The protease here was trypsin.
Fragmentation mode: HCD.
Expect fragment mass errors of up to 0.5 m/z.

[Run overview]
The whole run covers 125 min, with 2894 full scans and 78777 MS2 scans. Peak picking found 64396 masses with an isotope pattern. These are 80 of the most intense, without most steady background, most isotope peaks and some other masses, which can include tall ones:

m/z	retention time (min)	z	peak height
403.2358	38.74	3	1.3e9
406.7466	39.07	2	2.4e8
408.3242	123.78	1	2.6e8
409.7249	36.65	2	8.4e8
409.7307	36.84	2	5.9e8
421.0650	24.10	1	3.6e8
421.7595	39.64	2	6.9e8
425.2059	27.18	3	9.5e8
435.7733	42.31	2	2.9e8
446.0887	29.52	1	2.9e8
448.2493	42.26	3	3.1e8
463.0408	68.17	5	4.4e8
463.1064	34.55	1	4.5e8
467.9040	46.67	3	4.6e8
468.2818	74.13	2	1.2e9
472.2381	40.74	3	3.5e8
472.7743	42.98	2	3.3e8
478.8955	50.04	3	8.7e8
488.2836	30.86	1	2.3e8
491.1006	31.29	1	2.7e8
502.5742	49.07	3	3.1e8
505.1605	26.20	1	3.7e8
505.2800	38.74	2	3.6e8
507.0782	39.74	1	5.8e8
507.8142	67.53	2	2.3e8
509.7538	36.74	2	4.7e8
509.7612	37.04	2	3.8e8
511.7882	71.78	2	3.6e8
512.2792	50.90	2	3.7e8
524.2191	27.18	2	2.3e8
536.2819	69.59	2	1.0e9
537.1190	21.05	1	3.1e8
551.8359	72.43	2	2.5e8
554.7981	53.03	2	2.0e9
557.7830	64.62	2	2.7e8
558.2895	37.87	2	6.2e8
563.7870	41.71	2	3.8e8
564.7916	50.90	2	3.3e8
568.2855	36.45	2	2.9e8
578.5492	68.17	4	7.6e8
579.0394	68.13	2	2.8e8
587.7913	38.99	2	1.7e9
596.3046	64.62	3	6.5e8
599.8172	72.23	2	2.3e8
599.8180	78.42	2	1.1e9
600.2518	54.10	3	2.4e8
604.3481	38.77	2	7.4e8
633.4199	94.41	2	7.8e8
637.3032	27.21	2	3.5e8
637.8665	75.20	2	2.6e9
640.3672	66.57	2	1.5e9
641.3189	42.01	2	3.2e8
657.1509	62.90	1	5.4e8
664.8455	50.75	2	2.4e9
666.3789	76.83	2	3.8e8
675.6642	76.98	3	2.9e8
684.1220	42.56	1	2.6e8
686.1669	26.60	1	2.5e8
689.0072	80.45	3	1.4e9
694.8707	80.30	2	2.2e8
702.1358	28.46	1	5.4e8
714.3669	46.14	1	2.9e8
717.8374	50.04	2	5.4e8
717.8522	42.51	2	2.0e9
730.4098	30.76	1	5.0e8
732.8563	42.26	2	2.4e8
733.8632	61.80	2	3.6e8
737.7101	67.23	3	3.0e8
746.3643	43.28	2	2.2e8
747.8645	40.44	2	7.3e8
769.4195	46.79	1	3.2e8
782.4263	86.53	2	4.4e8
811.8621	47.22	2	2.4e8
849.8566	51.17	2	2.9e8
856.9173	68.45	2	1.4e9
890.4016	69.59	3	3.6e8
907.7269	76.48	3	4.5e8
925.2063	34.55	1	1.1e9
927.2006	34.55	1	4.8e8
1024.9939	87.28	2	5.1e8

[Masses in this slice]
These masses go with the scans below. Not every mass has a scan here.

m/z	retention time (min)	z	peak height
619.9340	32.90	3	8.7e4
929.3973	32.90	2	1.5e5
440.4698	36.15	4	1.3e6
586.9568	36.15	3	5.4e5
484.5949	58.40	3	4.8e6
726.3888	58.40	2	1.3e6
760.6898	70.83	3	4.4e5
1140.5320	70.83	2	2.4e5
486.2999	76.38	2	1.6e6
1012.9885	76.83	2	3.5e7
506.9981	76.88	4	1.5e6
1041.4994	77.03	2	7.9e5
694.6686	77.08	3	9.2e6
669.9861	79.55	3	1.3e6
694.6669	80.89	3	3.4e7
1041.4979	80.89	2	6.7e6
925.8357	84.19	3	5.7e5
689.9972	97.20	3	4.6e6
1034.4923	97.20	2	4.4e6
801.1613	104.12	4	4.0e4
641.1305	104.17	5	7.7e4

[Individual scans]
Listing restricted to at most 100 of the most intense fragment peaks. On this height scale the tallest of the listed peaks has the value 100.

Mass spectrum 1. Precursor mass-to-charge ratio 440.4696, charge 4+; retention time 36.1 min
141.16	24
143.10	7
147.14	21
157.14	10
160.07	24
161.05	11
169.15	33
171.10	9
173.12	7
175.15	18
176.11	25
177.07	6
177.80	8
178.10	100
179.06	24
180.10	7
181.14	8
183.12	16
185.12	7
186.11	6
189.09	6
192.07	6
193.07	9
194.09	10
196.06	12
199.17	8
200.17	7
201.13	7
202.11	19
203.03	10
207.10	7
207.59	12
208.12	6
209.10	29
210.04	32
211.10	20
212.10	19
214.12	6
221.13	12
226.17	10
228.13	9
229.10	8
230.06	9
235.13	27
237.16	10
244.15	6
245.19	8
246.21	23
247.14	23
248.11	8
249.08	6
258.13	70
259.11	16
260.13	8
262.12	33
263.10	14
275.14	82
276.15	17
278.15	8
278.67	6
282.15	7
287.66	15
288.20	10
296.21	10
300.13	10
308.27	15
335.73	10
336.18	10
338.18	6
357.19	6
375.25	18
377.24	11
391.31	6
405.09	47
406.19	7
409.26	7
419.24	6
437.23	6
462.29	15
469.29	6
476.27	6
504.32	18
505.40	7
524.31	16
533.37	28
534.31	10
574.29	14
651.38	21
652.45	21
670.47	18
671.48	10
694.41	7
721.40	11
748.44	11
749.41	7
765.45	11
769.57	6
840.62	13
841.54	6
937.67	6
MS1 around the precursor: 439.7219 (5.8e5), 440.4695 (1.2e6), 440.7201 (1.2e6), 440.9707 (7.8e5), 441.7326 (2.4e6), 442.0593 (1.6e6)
Fragment ions: y1 147.14; y2-H2O 244.15; y2-NH3 245.19; a2 247.14; y2 262.12; b2 275.14; b5++ 287.66; y6++ 335.73; y3-H2O 357.19; y3 375.25; y4 462.29; y9++ 469.29; y5 533.37; y5 isotope 534.31; b5 574.29; y6 670.47; y6 isotope 671.48; y13++ 694.41; b6 721.40; y7 769.57; y9 937.67
Likeliest peptide: HHPSDFTPAVHASLDK
How sure: confident, 99%

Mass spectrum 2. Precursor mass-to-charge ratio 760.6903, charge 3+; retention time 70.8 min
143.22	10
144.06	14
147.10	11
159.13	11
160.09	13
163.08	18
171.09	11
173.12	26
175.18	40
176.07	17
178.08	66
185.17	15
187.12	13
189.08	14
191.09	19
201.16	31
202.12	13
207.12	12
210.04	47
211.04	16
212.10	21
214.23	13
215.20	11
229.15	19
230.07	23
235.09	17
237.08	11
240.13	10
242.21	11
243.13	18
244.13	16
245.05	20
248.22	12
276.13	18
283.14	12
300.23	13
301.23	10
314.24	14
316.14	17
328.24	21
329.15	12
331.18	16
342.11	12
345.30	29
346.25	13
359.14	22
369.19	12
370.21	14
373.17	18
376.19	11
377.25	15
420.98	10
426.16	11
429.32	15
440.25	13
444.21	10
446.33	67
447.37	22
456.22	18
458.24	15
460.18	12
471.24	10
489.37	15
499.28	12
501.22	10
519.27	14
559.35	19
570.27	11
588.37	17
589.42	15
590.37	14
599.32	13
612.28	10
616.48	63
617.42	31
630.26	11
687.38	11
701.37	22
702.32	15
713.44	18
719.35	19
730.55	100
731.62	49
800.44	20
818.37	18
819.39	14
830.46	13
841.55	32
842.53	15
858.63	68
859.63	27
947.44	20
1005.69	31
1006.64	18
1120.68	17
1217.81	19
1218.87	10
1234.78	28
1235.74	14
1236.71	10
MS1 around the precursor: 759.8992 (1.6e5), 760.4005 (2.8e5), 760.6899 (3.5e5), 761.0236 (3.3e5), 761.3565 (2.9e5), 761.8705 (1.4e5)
Fragment ions: y1 175.18; b2 189.08; a3 248.22; b3 276.13; y3-NH3 328.24; y3 345.30; y4-NH3 429.32; y4 446.33; y4 isotope 447.37; b6 519.27; y5 559.35; y6 616.48; y6 isotope 617.42; b8-H2O 701.37; y7-NH3 713.44; b8 719.35; y7 730.55; y7 isotope 731.62; b9-H2O 800.44; b9 818.37; y8-NH3 841.55; y8-NH3 isotope 842.53; y8 858.63; y8 isotope 859.63; b10 947.44; y9 1005.69; y9 isotope 1006.64; y10 1120.68; y11 1234.78; y11 isotope 1235.74
Likeliest peptide: MGSGADEAVEVNDFQNGITGIR
How sure: confident, 99%

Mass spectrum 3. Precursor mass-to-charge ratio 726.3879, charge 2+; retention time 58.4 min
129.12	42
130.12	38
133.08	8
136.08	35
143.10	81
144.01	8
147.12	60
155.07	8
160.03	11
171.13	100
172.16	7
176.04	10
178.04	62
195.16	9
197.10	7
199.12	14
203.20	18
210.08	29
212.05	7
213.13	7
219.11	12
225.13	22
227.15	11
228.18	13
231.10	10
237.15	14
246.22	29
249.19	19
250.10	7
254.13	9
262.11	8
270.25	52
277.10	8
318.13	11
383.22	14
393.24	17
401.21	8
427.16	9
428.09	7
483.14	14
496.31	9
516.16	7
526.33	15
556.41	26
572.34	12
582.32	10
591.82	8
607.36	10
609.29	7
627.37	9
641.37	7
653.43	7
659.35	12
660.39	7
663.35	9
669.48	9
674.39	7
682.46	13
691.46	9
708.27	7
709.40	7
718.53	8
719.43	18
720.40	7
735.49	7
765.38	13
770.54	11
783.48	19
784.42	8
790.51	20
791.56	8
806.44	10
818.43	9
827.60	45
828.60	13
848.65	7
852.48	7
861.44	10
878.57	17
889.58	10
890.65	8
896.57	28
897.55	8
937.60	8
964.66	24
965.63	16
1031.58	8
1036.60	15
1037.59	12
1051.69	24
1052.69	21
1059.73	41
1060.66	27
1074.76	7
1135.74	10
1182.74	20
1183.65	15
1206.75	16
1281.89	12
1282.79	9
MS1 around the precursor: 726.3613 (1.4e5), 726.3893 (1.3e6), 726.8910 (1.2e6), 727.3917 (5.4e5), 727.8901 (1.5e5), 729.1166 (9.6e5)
Fragment ions: y1-H2O 129.12; imm. Y 136.08; a2 143.10; y1 147.12; b2 171.13; y2-H2O 228.18; y2 246.22; b3 270.25; b4-H2O 383.22; y3 393.24; b4 401.21; y9++ 526.33; y4 556.41; y10++ 591.82; b6-H2O 607.36; y11++ 641.37; b12++ 653.43; y5 669.48; b7 682.46; b8-H2O 765.38; y6 770.54; b8 783.48; b8 isotope 784.42; y7 827.60; y7 isotope 828.60; b9-H2O 878.57; b9 896.57; b9 isotope 897.55; y8 964.66; y8 isotope 965.63; a10 1031.58; y9 1051.69; y9 isotope 1052.69; b10 1059.73; b10 isotope 1060.66; y10 1182.74; y10 isotope 1183.65; b11 1206.75; y11 1281.89; y11 isotope 1282.79
Likeliest peptide: AVVMSHGTLYFVK
How sure: confident, 99%

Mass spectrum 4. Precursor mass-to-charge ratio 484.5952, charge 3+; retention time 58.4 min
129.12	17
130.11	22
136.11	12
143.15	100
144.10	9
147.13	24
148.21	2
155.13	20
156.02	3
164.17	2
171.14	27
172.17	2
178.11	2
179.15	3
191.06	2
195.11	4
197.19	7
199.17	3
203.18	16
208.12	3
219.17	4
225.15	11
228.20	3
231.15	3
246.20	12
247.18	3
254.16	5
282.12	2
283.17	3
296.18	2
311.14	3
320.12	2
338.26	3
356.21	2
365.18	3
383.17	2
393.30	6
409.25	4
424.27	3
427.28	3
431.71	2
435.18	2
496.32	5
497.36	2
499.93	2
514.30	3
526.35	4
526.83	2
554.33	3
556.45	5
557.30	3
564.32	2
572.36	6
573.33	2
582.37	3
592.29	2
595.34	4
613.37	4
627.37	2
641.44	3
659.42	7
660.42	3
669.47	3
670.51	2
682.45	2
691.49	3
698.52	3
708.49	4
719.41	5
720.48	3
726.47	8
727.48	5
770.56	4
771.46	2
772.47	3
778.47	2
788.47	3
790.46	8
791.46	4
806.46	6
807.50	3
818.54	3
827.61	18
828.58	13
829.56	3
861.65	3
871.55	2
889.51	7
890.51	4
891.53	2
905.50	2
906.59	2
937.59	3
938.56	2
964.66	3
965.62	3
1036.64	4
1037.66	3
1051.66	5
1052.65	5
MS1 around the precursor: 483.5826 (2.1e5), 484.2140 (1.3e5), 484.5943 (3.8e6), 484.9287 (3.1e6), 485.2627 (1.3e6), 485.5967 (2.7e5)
The same neutral mass as scan 3, at another charge and at about the same time. Recurring here: that scan's y1, y2, y3, y5, y6, y7, y9 and y9++.
Fragment ions: y1-H2O 129.12; y1-NH3 130.11; imm. Y 136.11; a2 143.15; y1 147.13; b2 171.14; y2 246.20; y3 393.30; y9++ 526.35; y5 669.47; y6 770.56; y6 isotope 771.46; y7 827.61; y9 1051.66
Likeliest peptide: AVVMSHGTLYFVK
How sure: confident, 99%

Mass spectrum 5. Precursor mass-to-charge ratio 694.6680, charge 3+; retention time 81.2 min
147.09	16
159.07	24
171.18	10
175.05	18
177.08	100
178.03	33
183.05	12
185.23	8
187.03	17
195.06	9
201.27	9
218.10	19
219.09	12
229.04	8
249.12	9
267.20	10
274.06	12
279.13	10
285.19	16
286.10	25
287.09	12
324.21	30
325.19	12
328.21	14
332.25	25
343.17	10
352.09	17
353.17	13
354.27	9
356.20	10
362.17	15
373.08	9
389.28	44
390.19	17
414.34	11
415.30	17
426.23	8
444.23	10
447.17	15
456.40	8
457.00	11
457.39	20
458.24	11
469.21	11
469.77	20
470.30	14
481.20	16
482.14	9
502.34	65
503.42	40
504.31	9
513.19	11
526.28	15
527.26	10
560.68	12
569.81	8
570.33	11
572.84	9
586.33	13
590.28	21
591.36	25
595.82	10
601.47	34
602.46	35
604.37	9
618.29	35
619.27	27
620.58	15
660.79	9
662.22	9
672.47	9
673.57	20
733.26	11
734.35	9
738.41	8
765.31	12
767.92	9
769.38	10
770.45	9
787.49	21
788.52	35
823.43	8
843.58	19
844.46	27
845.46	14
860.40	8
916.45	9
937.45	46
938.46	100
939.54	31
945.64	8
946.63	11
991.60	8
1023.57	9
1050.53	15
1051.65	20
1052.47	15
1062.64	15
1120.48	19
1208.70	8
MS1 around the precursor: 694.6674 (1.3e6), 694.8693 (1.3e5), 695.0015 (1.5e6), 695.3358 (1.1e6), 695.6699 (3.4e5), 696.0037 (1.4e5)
Fragment ions: y1 147.09; a1 177.08; y2 218.10; a2 324.21; y3 332.25; y4 389.28; y4 isotope 390.19; b7++ 469.21; b3 481.20; y5 502.34; a4 590.28; y6 601.47; b4 618.29; y7 672.47; b5 765.31; y8 787.49; b7 937.45; y10 945.64; b8 1050.53
Likeliest peptide: (+57.02)-FFEHFGDLSSADAVLGNAK
How sure: probable, 90%

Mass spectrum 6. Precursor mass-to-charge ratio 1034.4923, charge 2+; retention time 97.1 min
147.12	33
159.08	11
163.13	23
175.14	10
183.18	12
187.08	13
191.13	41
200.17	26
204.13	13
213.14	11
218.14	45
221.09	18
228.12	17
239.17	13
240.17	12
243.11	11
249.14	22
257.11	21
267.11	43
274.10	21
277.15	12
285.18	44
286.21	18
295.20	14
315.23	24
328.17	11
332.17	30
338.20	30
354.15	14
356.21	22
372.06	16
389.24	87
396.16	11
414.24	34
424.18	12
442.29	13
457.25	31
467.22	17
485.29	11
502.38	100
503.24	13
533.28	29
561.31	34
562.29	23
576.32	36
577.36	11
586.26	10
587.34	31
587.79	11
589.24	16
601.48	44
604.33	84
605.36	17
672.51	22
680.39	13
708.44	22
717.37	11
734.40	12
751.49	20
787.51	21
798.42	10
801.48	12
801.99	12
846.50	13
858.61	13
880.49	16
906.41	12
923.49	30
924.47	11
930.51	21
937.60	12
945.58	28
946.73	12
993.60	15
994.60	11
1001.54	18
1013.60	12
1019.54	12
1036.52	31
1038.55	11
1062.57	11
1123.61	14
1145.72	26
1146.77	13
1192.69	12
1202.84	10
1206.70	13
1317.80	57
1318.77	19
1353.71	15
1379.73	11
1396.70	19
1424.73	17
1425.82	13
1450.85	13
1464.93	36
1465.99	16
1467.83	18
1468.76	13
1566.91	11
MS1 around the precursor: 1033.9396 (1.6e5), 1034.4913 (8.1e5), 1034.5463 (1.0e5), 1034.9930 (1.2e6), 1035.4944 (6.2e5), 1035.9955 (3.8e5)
Relative to scan 5, the neutral mass is about 14.01 Da lighter. Shared peaks include that scan's y2, y3, y4, y5, y6, y7, y8 and y10. Shifted by that mass: that scan's b3 to 467.22, b4 to 604.33, b5 to 751.49, b7 to 923.49, b8 to 1036.52.
Fragment ions: y1 147.12; a1 163.13; b1 191.13; y2-H2O 200.17; y2 218.14; y3-NH3 315.23; y3 332.17; b2 338.20; y4 389.24; b3 467.22; y5 502.38; y5 isotope 503.24; a4 576.32; b4-H2O 586.26; y6 601.48; b4 604.33; b4 isotope 605.36; y7 672.51; b13++ or b5-NH3 734.40; b5 751.49; y8 787.51; y16++ 801.48; y9 858.61; b7 923.49; b7 isotope 924.47; y10 945.58; y10 isotope 946.73; b8 1036.52; b9 1123.61; y12 1145.72; y12 isotope 1146.77; y14 1317.80; y14 isotope 1318.77; b12 1396.70; y15 1464.93; y15 isotope 1465.99; b13 1467.83; b13 isotope 1468.76
Likeliest peptide: (+43.01)-FFEHFGDLSSADAVLGNAK
How sure: probable, 85%
Could also be: another sequence or form [unlikely, 15%]

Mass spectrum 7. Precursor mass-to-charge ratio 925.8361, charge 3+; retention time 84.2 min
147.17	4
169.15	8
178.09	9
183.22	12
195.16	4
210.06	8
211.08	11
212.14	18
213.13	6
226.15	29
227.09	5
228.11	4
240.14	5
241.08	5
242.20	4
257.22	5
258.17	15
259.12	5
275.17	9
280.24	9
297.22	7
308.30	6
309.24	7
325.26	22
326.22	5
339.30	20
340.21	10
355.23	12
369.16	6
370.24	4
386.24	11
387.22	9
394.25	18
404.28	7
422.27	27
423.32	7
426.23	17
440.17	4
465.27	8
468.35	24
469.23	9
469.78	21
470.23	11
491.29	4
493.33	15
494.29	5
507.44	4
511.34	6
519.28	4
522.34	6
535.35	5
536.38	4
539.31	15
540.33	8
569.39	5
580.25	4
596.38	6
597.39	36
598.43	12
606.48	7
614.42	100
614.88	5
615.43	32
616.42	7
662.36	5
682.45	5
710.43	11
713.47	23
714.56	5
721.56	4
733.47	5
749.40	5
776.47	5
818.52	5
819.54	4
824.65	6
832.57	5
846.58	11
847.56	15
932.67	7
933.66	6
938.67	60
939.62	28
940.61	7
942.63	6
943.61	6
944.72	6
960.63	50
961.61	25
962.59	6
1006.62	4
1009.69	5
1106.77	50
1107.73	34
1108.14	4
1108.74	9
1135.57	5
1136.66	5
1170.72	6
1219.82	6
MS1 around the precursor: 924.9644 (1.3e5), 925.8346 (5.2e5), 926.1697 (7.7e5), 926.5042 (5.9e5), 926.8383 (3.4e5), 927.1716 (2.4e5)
Fragment ions: y1 147.17; b3 212.14; y2-H2O 257.22; y2-NH3 258.17; y2 275.17; b4 309.24; y3-H2O 386.24; b5 422.27; b5 isotope 423.32; y8++ 469.78; b6 519.28; y5-H2O 596.38; y5-NH3 597.39; y5-NH3 isotope 598.43; y5 614.42; y6 713.47; b8 776.47; b9 847.56; y8 938.67; y8 isotope 939.62; b10-H2O 942.63; b10 960.63; b10 isotope 961.61; y9 1009.69; y10 1106.77; y10 isotope 1107.73; b12 1170.72; y11 1219.82
Likeliest peptide: GGPPLPQEAIPLQEELPAPQVPIEQK
How sure: confident, 99%

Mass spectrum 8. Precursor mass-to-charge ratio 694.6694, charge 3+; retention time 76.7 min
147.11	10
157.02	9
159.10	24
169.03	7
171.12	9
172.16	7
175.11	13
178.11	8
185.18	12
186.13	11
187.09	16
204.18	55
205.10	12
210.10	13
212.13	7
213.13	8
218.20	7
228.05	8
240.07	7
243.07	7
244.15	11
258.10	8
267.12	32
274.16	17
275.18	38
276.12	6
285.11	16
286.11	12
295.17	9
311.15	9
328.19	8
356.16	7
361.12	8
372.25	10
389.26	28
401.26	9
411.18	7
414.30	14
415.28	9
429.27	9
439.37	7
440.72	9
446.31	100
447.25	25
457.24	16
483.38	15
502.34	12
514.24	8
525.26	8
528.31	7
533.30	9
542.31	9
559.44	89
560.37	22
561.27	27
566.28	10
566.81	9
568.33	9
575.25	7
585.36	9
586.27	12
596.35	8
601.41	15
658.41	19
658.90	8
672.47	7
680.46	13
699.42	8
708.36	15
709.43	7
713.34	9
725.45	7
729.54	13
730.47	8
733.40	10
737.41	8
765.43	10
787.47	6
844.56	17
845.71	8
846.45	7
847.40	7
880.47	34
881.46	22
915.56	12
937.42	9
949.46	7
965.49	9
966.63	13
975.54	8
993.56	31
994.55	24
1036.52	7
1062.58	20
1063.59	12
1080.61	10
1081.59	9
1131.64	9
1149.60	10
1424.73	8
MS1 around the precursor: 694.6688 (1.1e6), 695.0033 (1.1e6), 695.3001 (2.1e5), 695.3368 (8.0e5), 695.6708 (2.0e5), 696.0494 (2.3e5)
Fragment ions: none
Likeliest peptide: no reliable match

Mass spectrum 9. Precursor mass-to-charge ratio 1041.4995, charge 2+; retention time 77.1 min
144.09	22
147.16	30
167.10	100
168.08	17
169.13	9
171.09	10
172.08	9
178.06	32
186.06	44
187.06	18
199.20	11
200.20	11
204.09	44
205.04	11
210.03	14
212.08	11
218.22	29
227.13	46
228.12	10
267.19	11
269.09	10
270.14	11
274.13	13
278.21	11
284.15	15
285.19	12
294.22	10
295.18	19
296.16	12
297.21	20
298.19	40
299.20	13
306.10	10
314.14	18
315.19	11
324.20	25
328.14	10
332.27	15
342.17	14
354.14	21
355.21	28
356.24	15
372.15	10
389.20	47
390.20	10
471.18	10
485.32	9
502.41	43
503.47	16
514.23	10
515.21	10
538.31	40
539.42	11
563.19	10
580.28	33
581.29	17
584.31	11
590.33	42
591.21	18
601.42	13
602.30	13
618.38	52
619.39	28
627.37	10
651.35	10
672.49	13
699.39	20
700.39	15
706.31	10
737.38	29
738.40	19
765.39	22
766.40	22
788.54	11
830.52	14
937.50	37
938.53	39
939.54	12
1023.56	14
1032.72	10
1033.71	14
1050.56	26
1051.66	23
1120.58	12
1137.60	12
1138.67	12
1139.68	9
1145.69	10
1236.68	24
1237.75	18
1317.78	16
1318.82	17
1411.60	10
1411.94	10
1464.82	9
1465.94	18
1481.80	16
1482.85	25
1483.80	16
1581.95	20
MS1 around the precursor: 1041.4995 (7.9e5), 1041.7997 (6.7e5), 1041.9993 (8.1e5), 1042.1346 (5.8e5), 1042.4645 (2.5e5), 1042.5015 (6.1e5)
Fragment ions: y1 147.16; y2-H2O 200.20; y2 218.22; a2 267.19; b2 295.18; y3 332.27; y4 389.20; y4 isotope 390.20; y5-NH3 485.32; y5 502.41; y5 isotope 503.47; a4 590.33; y6 601.42; b4 618.38; b4 isotope 619.39; y7 672.49; a5 737.38; b5 765.39; b7 937.50; b8 1050.56; b9 1137.60; y12 1145.69; y14 1317.78; y15 1464.82; b13 1481.80
Likeliest peptide: FFEH(+57.02)FGDLSSADAVLGNAK
How sure: unlikely, 30%
Could also be: (+57.02)-FFEHFGDLSSADAVLGNAK [unlikely, 30%]; FFE(+57.02)HFGDLSSADAVLGNAK [unlikely, 10%]; another sequence or form [unlikely, 30%]

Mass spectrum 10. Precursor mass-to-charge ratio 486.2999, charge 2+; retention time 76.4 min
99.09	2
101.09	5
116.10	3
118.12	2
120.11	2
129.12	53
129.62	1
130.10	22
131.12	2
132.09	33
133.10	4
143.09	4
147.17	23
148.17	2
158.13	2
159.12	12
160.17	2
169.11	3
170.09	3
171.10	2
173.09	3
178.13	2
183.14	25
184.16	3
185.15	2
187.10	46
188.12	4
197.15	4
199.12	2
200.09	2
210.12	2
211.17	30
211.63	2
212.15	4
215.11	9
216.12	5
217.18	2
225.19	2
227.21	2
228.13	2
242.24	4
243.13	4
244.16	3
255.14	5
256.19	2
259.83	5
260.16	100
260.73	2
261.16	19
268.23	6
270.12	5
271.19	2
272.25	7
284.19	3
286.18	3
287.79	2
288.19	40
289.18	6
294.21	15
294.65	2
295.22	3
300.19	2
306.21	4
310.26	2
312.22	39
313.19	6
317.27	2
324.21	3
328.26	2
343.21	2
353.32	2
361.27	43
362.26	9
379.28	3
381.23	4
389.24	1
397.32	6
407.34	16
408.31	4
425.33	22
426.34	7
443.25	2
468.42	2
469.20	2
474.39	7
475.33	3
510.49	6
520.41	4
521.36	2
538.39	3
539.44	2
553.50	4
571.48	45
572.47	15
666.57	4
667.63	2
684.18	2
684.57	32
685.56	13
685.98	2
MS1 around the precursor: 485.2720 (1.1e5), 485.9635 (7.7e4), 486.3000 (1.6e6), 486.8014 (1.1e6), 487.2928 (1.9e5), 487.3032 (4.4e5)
Fragment ions: y1-H2O 129.12; y1 147.17; imm. W 159.12; y2-H2O 242.24; a2 or y2 260.16; b2-H2O 270.12; b2 288.19; y3 361.27; y3 isotope 362.26; y4 474.39; y4 isotope 475.33; y5-H2O 553.50; y5 571.48; y5 isotope 572.47; y6-H2O 666.57; y6-H2O isotope 667.63; y6 684.57; y6 isotope 685.56
Likeliest peptide: TWLPITLK
How sure: confident, 99%

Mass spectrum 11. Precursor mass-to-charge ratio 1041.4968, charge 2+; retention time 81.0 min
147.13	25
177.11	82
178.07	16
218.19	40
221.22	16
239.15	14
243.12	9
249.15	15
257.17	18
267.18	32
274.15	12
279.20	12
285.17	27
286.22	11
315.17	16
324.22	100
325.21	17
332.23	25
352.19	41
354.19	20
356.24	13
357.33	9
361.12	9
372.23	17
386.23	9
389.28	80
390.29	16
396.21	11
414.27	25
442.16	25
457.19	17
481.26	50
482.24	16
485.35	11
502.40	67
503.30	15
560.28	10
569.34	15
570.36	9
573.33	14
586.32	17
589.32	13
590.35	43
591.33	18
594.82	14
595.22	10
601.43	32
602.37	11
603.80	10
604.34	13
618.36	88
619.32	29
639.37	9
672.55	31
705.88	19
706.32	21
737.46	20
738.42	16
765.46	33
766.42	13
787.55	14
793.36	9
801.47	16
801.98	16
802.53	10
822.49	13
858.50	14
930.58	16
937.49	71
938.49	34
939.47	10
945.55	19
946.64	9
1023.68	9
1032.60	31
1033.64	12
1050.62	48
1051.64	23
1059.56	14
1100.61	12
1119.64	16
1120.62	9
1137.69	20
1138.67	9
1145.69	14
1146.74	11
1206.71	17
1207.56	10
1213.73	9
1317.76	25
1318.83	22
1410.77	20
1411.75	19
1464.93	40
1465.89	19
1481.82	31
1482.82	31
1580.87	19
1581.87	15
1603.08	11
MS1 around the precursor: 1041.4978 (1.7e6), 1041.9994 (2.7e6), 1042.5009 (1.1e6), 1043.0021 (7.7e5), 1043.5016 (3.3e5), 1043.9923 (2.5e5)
The same neutral mass as scan 5, in a different charge state and at about the same time. Recurring here: scan 5's y2, y3, y4, y5, y6, y7, y8 and y10.
Fragment ions: y1 147.13; a1 177.11; y2 218.19; a2 324.22; y3 332.23; b2 352.19; y4-NH3 372.23; y4 389.28; y4 isotope 390.29; b3 481.26; b3 isotope 482.24; y5-NH3 485.35; y5 502.40; y5 isotope 503.30; a4 590.35; y6 601.43; y6 isotope 602.37; b4 618.36; b4 isotope 619.32; y7 672.55; a5 737.46; b5 765.46; b5 isotope 766.42; y8 787.55; y16++ 801.47; b6 822.49; y9 858.50; b7 937.49; b7 isotope 938.49; y10 945.55; y10 isotope 946.64; b8 1050.62; b8 isotope 1051.64; b9-H2O 1119.64; b9-H2O isotope 1120.62; b9 1137.69; b9 isotope 1138.67; y12 1145.69; y12 isotope 1146.74; b10-H2O 1206.71; b10-H2O isotope 1207.56; y14 1317.76; y14 isotope 1318.83; b12 1410.77; b12 isotope 1411.75; y15 1464.93; y15 isotope 1465.89; b13 1481.82; b13 isotope 1482.82; b14 1580.87; b14 isotope 1581.87
Likeliest peptide: (+57.02)-FFEHFGDLSSADAVLGNAK
How sure: probable, 90%

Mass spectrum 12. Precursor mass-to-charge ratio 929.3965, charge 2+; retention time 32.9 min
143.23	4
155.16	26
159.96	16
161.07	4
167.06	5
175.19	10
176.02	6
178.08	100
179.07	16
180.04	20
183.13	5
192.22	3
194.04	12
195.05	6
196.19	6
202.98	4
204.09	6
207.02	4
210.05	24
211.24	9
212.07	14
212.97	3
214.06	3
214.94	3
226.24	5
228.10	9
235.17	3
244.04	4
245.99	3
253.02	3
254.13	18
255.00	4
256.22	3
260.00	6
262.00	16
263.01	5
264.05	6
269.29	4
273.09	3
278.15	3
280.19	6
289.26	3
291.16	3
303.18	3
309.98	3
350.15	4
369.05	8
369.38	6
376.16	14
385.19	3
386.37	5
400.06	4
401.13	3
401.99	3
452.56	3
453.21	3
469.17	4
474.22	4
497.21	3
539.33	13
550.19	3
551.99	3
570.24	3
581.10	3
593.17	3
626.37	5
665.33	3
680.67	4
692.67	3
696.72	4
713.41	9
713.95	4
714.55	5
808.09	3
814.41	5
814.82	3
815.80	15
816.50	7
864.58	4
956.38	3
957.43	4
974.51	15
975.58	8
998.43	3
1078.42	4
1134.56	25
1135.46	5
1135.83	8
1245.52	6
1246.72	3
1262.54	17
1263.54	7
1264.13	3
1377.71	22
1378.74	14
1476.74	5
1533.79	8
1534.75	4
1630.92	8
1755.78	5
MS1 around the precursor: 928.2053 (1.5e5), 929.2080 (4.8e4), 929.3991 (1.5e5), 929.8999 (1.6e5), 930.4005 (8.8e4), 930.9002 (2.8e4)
Fragment ions: y1 175.19; b2-H2O 210.05; b2 228.10; y2 289.26; y3 376.16; y4 539.33; y5 626.37; y6 713.41; y7 814.41; y14++ 815.80; y8-H2O 956.38; y8-NH3 957.43; y8 974.51; y8 isotope 975.58; y9 1134.56; y9 isotope 1135.46; y10-NH3 1245.52; y10 1262.54; y10 isotope 1263.54; y11 1377.71; y11 isotope 1378.74; y12 1476.74; y13 1533.79; y13 isotope 1534.75; y14 1630.92
Likeliest peptide: INPGVDQC(+57.02)C(+57.02)TSSYSNR
How sure: confident, 99%

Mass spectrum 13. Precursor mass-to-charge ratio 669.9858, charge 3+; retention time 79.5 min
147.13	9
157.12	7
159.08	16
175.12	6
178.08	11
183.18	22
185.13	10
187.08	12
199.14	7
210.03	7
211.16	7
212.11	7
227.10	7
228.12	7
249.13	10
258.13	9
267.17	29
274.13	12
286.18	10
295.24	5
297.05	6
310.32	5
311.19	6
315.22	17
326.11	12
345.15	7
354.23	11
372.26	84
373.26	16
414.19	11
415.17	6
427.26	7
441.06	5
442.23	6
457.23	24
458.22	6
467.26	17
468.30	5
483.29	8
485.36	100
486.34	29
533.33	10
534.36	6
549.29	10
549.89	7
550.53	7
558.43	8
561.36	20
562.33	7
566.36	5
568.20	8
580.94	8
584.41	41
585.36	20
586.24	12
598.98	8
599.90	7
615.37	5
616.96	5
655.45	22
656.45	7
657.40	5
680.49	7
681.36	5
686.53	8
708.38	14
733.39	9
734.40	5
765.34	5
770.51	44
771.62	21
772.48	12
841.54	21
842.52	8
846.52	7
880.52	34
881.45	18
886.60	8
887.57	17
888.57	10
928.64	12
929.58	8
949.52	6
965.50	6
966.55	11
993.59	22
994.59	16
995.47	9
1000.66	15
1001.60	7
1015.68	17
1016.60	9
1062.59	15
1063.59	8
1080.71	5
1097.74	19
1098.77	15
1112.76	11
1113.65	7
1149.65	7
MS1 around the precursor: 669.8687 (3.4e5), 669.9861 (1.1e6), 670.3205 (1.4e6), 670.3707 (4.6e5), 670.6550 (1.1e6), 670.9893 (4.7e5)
Fragment ions: y1 147.13; a2 267.17; b2 295.24; y3 315.22; y4-H2O 354.23; y4 372.26; y4 isotope 373.26; y5 485.36; y5 isotope 486.34; a4 533.33; b4 561.36; b4 isotope 562.33; y6 584.41; y6 isotope 585.36; y7 655.45; y7 isotope 656.45; b5 708.38; b6 765.34; y8 770.51; y8 isotope 771.62; y9 841.54; y9 isotope 842.52; b7 880.52; b7 isotope 881.45; y10 928.64; y10 isotope 929.58; a8 965.50; b8 993.59; b8 isotope 994.59; y11 1015.68; y11 isotope 1016.60; b9-H2O 1062.59; b9-H2O isotope 1063.59; b9 1080.71
Likeliest peptide: FFEHFGDLSSADAVLGN(-17.03)AK
How sure: likely, 70%
Could also be: another sequence or form [unlikely, 30%]

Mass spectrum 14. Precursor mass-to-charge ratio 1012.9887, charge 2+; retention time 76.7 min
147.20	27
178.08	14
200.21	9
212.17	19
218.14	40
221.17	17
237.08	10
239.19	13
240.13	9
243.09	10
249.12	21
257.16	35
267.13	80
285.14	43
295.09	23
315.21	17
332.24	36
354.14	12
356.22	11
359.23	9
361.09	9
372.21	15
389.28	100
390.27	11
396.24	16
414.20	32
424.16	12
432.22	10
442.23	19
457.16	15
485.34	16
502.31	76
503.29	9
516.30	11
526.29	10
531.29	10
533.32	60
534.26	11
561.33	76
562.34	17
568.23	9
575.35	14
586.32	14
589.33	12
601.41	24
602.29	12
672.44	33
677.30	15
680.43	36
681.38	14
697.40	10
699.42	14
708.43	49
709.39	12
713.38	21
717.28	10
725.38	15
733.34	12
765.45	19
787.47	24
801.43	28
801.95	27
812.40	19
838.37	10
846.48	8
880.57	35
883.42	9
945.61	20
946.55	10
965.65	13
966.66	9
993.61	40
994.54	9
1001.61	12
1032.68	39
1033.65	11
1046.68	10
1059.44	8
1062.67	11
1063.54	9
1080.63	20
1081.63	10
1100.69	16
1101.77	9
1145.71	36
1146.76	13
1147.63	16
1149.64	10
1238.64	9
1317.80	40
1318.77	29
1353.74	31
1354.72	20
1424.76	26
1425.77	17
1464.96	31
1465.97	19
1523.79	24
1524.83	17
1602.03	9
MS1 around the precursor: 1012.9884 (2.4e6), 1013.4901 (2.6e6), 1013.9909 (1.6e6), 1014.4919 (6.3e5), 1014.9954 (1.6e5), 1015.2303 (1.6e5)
Compared with scan 11, this peptide measures about 57.02 Da lighter. Shared peaks include that scan's y5, y6, y7, y8, y10, y12, y14 and y15. Shifted by that mass: scan 11's b2 to 295.09, b3 to 424.16, b4 to 561.33, b5 to 708.43, b6 to 765.45.
Fragment ions: y1 147.20; y2-H2O 200.21; y2 218.14; a2 267.13; b2 295.09; y3 332.24; y4 389.28; y4 isotope 390.27; a3 396.24; b3 424.16; y5-NH3 485.34; y5 502.31; y5 isotope 503.29; a4 533.32; b4 561.33; b4 isotope 562.34; y6 601.41; y6 isotope 602.29; y7 672.44; a5 680.43; b5 708.43; b5 isotope 709.39; b6 765.45; y8 787.47; b7 880.57; y10 945.61; y10 isotope 946.55; b8 993.61; b8 isotope 994.54; y11 1032.68; y11 isotope 1033.65; b9 1080.63; b9 isotope 1081.63; y12 1145.71; y12 isotope 1146.76; b10-H2O 1149.64; b11 1238.64; y14 1317.80; y14 isotope 1318.77; b12 1353.74; b12 isotope 1354.72; b13 1424.76; b13 isotope 1425.77; y15 1464.96; y15 isotope 1465.97; b14 1523.79; b14 isotope 1524.83; y16 1602.03
Likeliest peptide: FFEHFGDLSSADAVLGNAK
How sure: confident, 99%

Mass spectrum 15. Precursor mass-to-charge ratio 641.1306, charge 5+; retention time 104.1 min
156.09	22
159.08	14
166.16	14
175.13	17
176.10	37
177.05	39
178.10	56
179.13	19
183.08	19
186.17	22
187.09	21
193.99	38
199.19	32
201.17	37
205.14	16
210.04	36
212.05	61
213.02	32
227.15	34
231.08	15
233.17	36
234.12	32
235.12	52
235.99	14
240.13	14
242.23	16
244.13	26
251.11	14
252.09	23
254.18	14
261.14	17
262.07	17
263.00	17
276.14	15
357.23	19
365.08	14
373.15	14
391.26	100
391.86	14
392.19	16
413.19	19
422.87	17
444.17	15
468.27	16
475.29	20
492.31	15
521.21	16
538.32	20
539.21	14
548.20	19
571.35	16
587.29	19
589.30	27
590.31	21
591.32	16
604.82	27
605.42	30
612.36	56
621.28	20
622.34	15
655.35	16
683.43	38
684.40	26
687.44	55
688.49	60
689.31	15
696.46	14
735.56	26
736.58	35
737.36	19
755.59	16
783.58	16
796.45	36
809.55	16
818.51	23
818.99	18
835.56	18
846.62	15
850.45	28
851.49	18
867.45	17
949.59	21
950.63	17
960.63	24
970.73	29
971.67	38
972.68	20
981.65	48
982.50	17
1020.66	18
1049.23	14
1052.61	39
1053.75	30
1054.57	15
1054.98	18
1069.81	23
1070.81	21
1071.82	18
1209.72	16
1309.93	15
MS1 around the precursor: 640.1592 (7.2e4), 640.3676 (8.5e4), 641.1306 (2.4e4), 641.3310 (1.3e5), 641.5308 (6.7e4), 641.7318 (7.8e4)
Fragment ions: y1 156.09; a2 177.05; b2 205.14; b4 391.26; y3 475.29; b5 538.32; y4 612.36; y5 683.43; y6 796.45; y15++ 818.51; y7 867.45; y8 981.65; y8 isotope 982.50; y9 1052.61; y9 isotope 1053.75
Likeliest peptide: FGGEFTPELQANFQKVVTGVANALAHRYH
How sure: confident, 99%

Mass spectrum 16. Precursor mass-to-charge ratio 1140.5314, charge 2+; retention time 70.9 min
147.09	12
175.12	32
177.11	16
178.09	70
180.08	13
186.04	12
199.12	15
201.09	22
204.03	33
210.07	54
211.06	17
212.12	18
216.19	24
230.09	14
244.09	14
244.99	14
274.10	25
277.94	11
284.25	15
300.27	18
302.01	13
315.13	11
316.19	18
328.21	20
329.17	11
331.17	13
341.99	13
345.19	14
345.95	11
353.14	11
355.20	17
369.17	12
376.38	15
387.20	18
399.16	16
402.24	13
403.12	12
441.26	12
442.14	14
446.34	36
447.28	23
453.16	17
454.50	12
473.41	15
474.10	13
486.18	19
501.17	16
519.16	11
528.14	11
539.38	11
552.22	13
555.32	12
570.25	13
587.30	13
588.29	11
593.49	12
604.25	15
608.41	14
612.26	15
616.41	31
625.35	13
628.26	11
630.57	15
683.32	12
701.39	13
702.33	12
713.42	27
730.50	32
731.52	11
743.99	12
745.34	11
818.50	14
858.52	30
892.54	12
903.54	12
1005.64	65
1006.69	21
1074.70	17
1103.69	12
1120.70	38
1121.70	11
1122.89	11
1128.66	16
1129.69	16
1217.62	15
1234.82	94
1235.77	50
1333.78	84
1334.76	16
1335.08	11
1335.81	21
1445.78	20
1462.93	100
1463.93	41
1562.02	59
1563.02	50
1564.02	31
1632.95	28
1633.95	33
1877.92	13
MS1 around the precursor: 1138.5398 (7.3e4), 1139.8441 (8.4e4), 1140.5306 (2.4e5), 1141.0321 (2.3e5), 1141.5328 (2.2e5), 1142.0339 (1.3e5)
The same neutral mass as scan 2, in a different charge state and at about the same time. Recurring here: scan 2's y3, y4, y6, y7, y8, y9, y10 and y11.
Fragment ions: y1 175.12; b4-H2O 315.13; y3 345.19; y4 446.34; b6-H2O 501.17; b6 519.16; y6 616.41; b8-H2O 701.39; y7 730.50; y7 isotope 731.52; b9 818.50; y8 858.52; y9 1005.64; y9 isotope 1006.69; y10 1120.70; y10 isotope 1121.70; y11-NH3 1217.62; y11 1234.82; y11 isotope 1235.77; y12 1333.78; y12 isotope 1334.76; y13-NH3 1445.78; y13 1462.93; y13 isotope 1463.93; y14 1562.02; y14 isotope 1563.02; y15 1632.95; y15 isotope 1633.95
Likeliest peptide: MGSGADEAVEVNDFQNGITGIR
How sure: confident, 99%

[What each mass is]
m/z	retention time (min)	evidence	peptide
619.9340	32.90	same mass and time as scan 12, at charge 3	INPGVDQC(+57.02)C(+57.02)TSSYSNR
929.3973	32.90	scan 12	INPGVDQC(+57.02)C(+57.02)TSSYSNR
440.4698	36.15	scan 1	HHPSDFTPAVHASLDK
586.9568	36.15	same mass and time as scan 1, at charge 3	HHPSDFTPAVHASLDK
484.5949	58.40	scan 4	AVVMSHGTLYFVK
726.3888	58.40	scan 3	AVVMSHGTLYFVK
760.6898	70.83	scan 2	MGSGADEAVEVNDFQNGITGIR
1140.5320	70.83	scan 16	MGSGADEAVEVNDFQNGITGIR
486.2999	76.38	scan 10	TWLPITLK
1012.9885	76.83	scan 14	FFEHFGDLSSADAVLGNAK
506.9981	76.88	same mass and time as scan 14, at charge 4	FFEHFGDLSSADAVLGNAK
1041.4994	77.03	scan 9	FFEH(+57.02)FGDLSSADAVLGNAK (only a guess)
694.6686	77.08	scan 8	no label
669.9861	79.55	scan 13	FFEHFGDLSSADAVLGN(-17.03)AK (uncertain)
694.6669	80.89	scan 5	(+57.02)-FFEHFGDLSSADAVLGNAK
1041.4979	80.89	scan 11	(+57.02)-FFEHFGDLSSADAVLGNAK
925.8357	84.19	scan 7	GGPPLPQEAIPLQEELPAPQVPIEQK
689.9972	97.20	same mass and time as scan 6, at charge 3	(+43.01)-FFEHFGDLSSADAVLGNAK
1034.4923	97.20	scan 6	(+43.01)-FFEHFGDLSSADAVLGNAK
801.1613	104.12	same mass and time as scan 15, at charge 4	FGGEFTPELQANFQKVVTGVANALAHRYH
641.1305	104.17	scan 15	FGGEFTPELQANFQKVVTGVANALAHRYH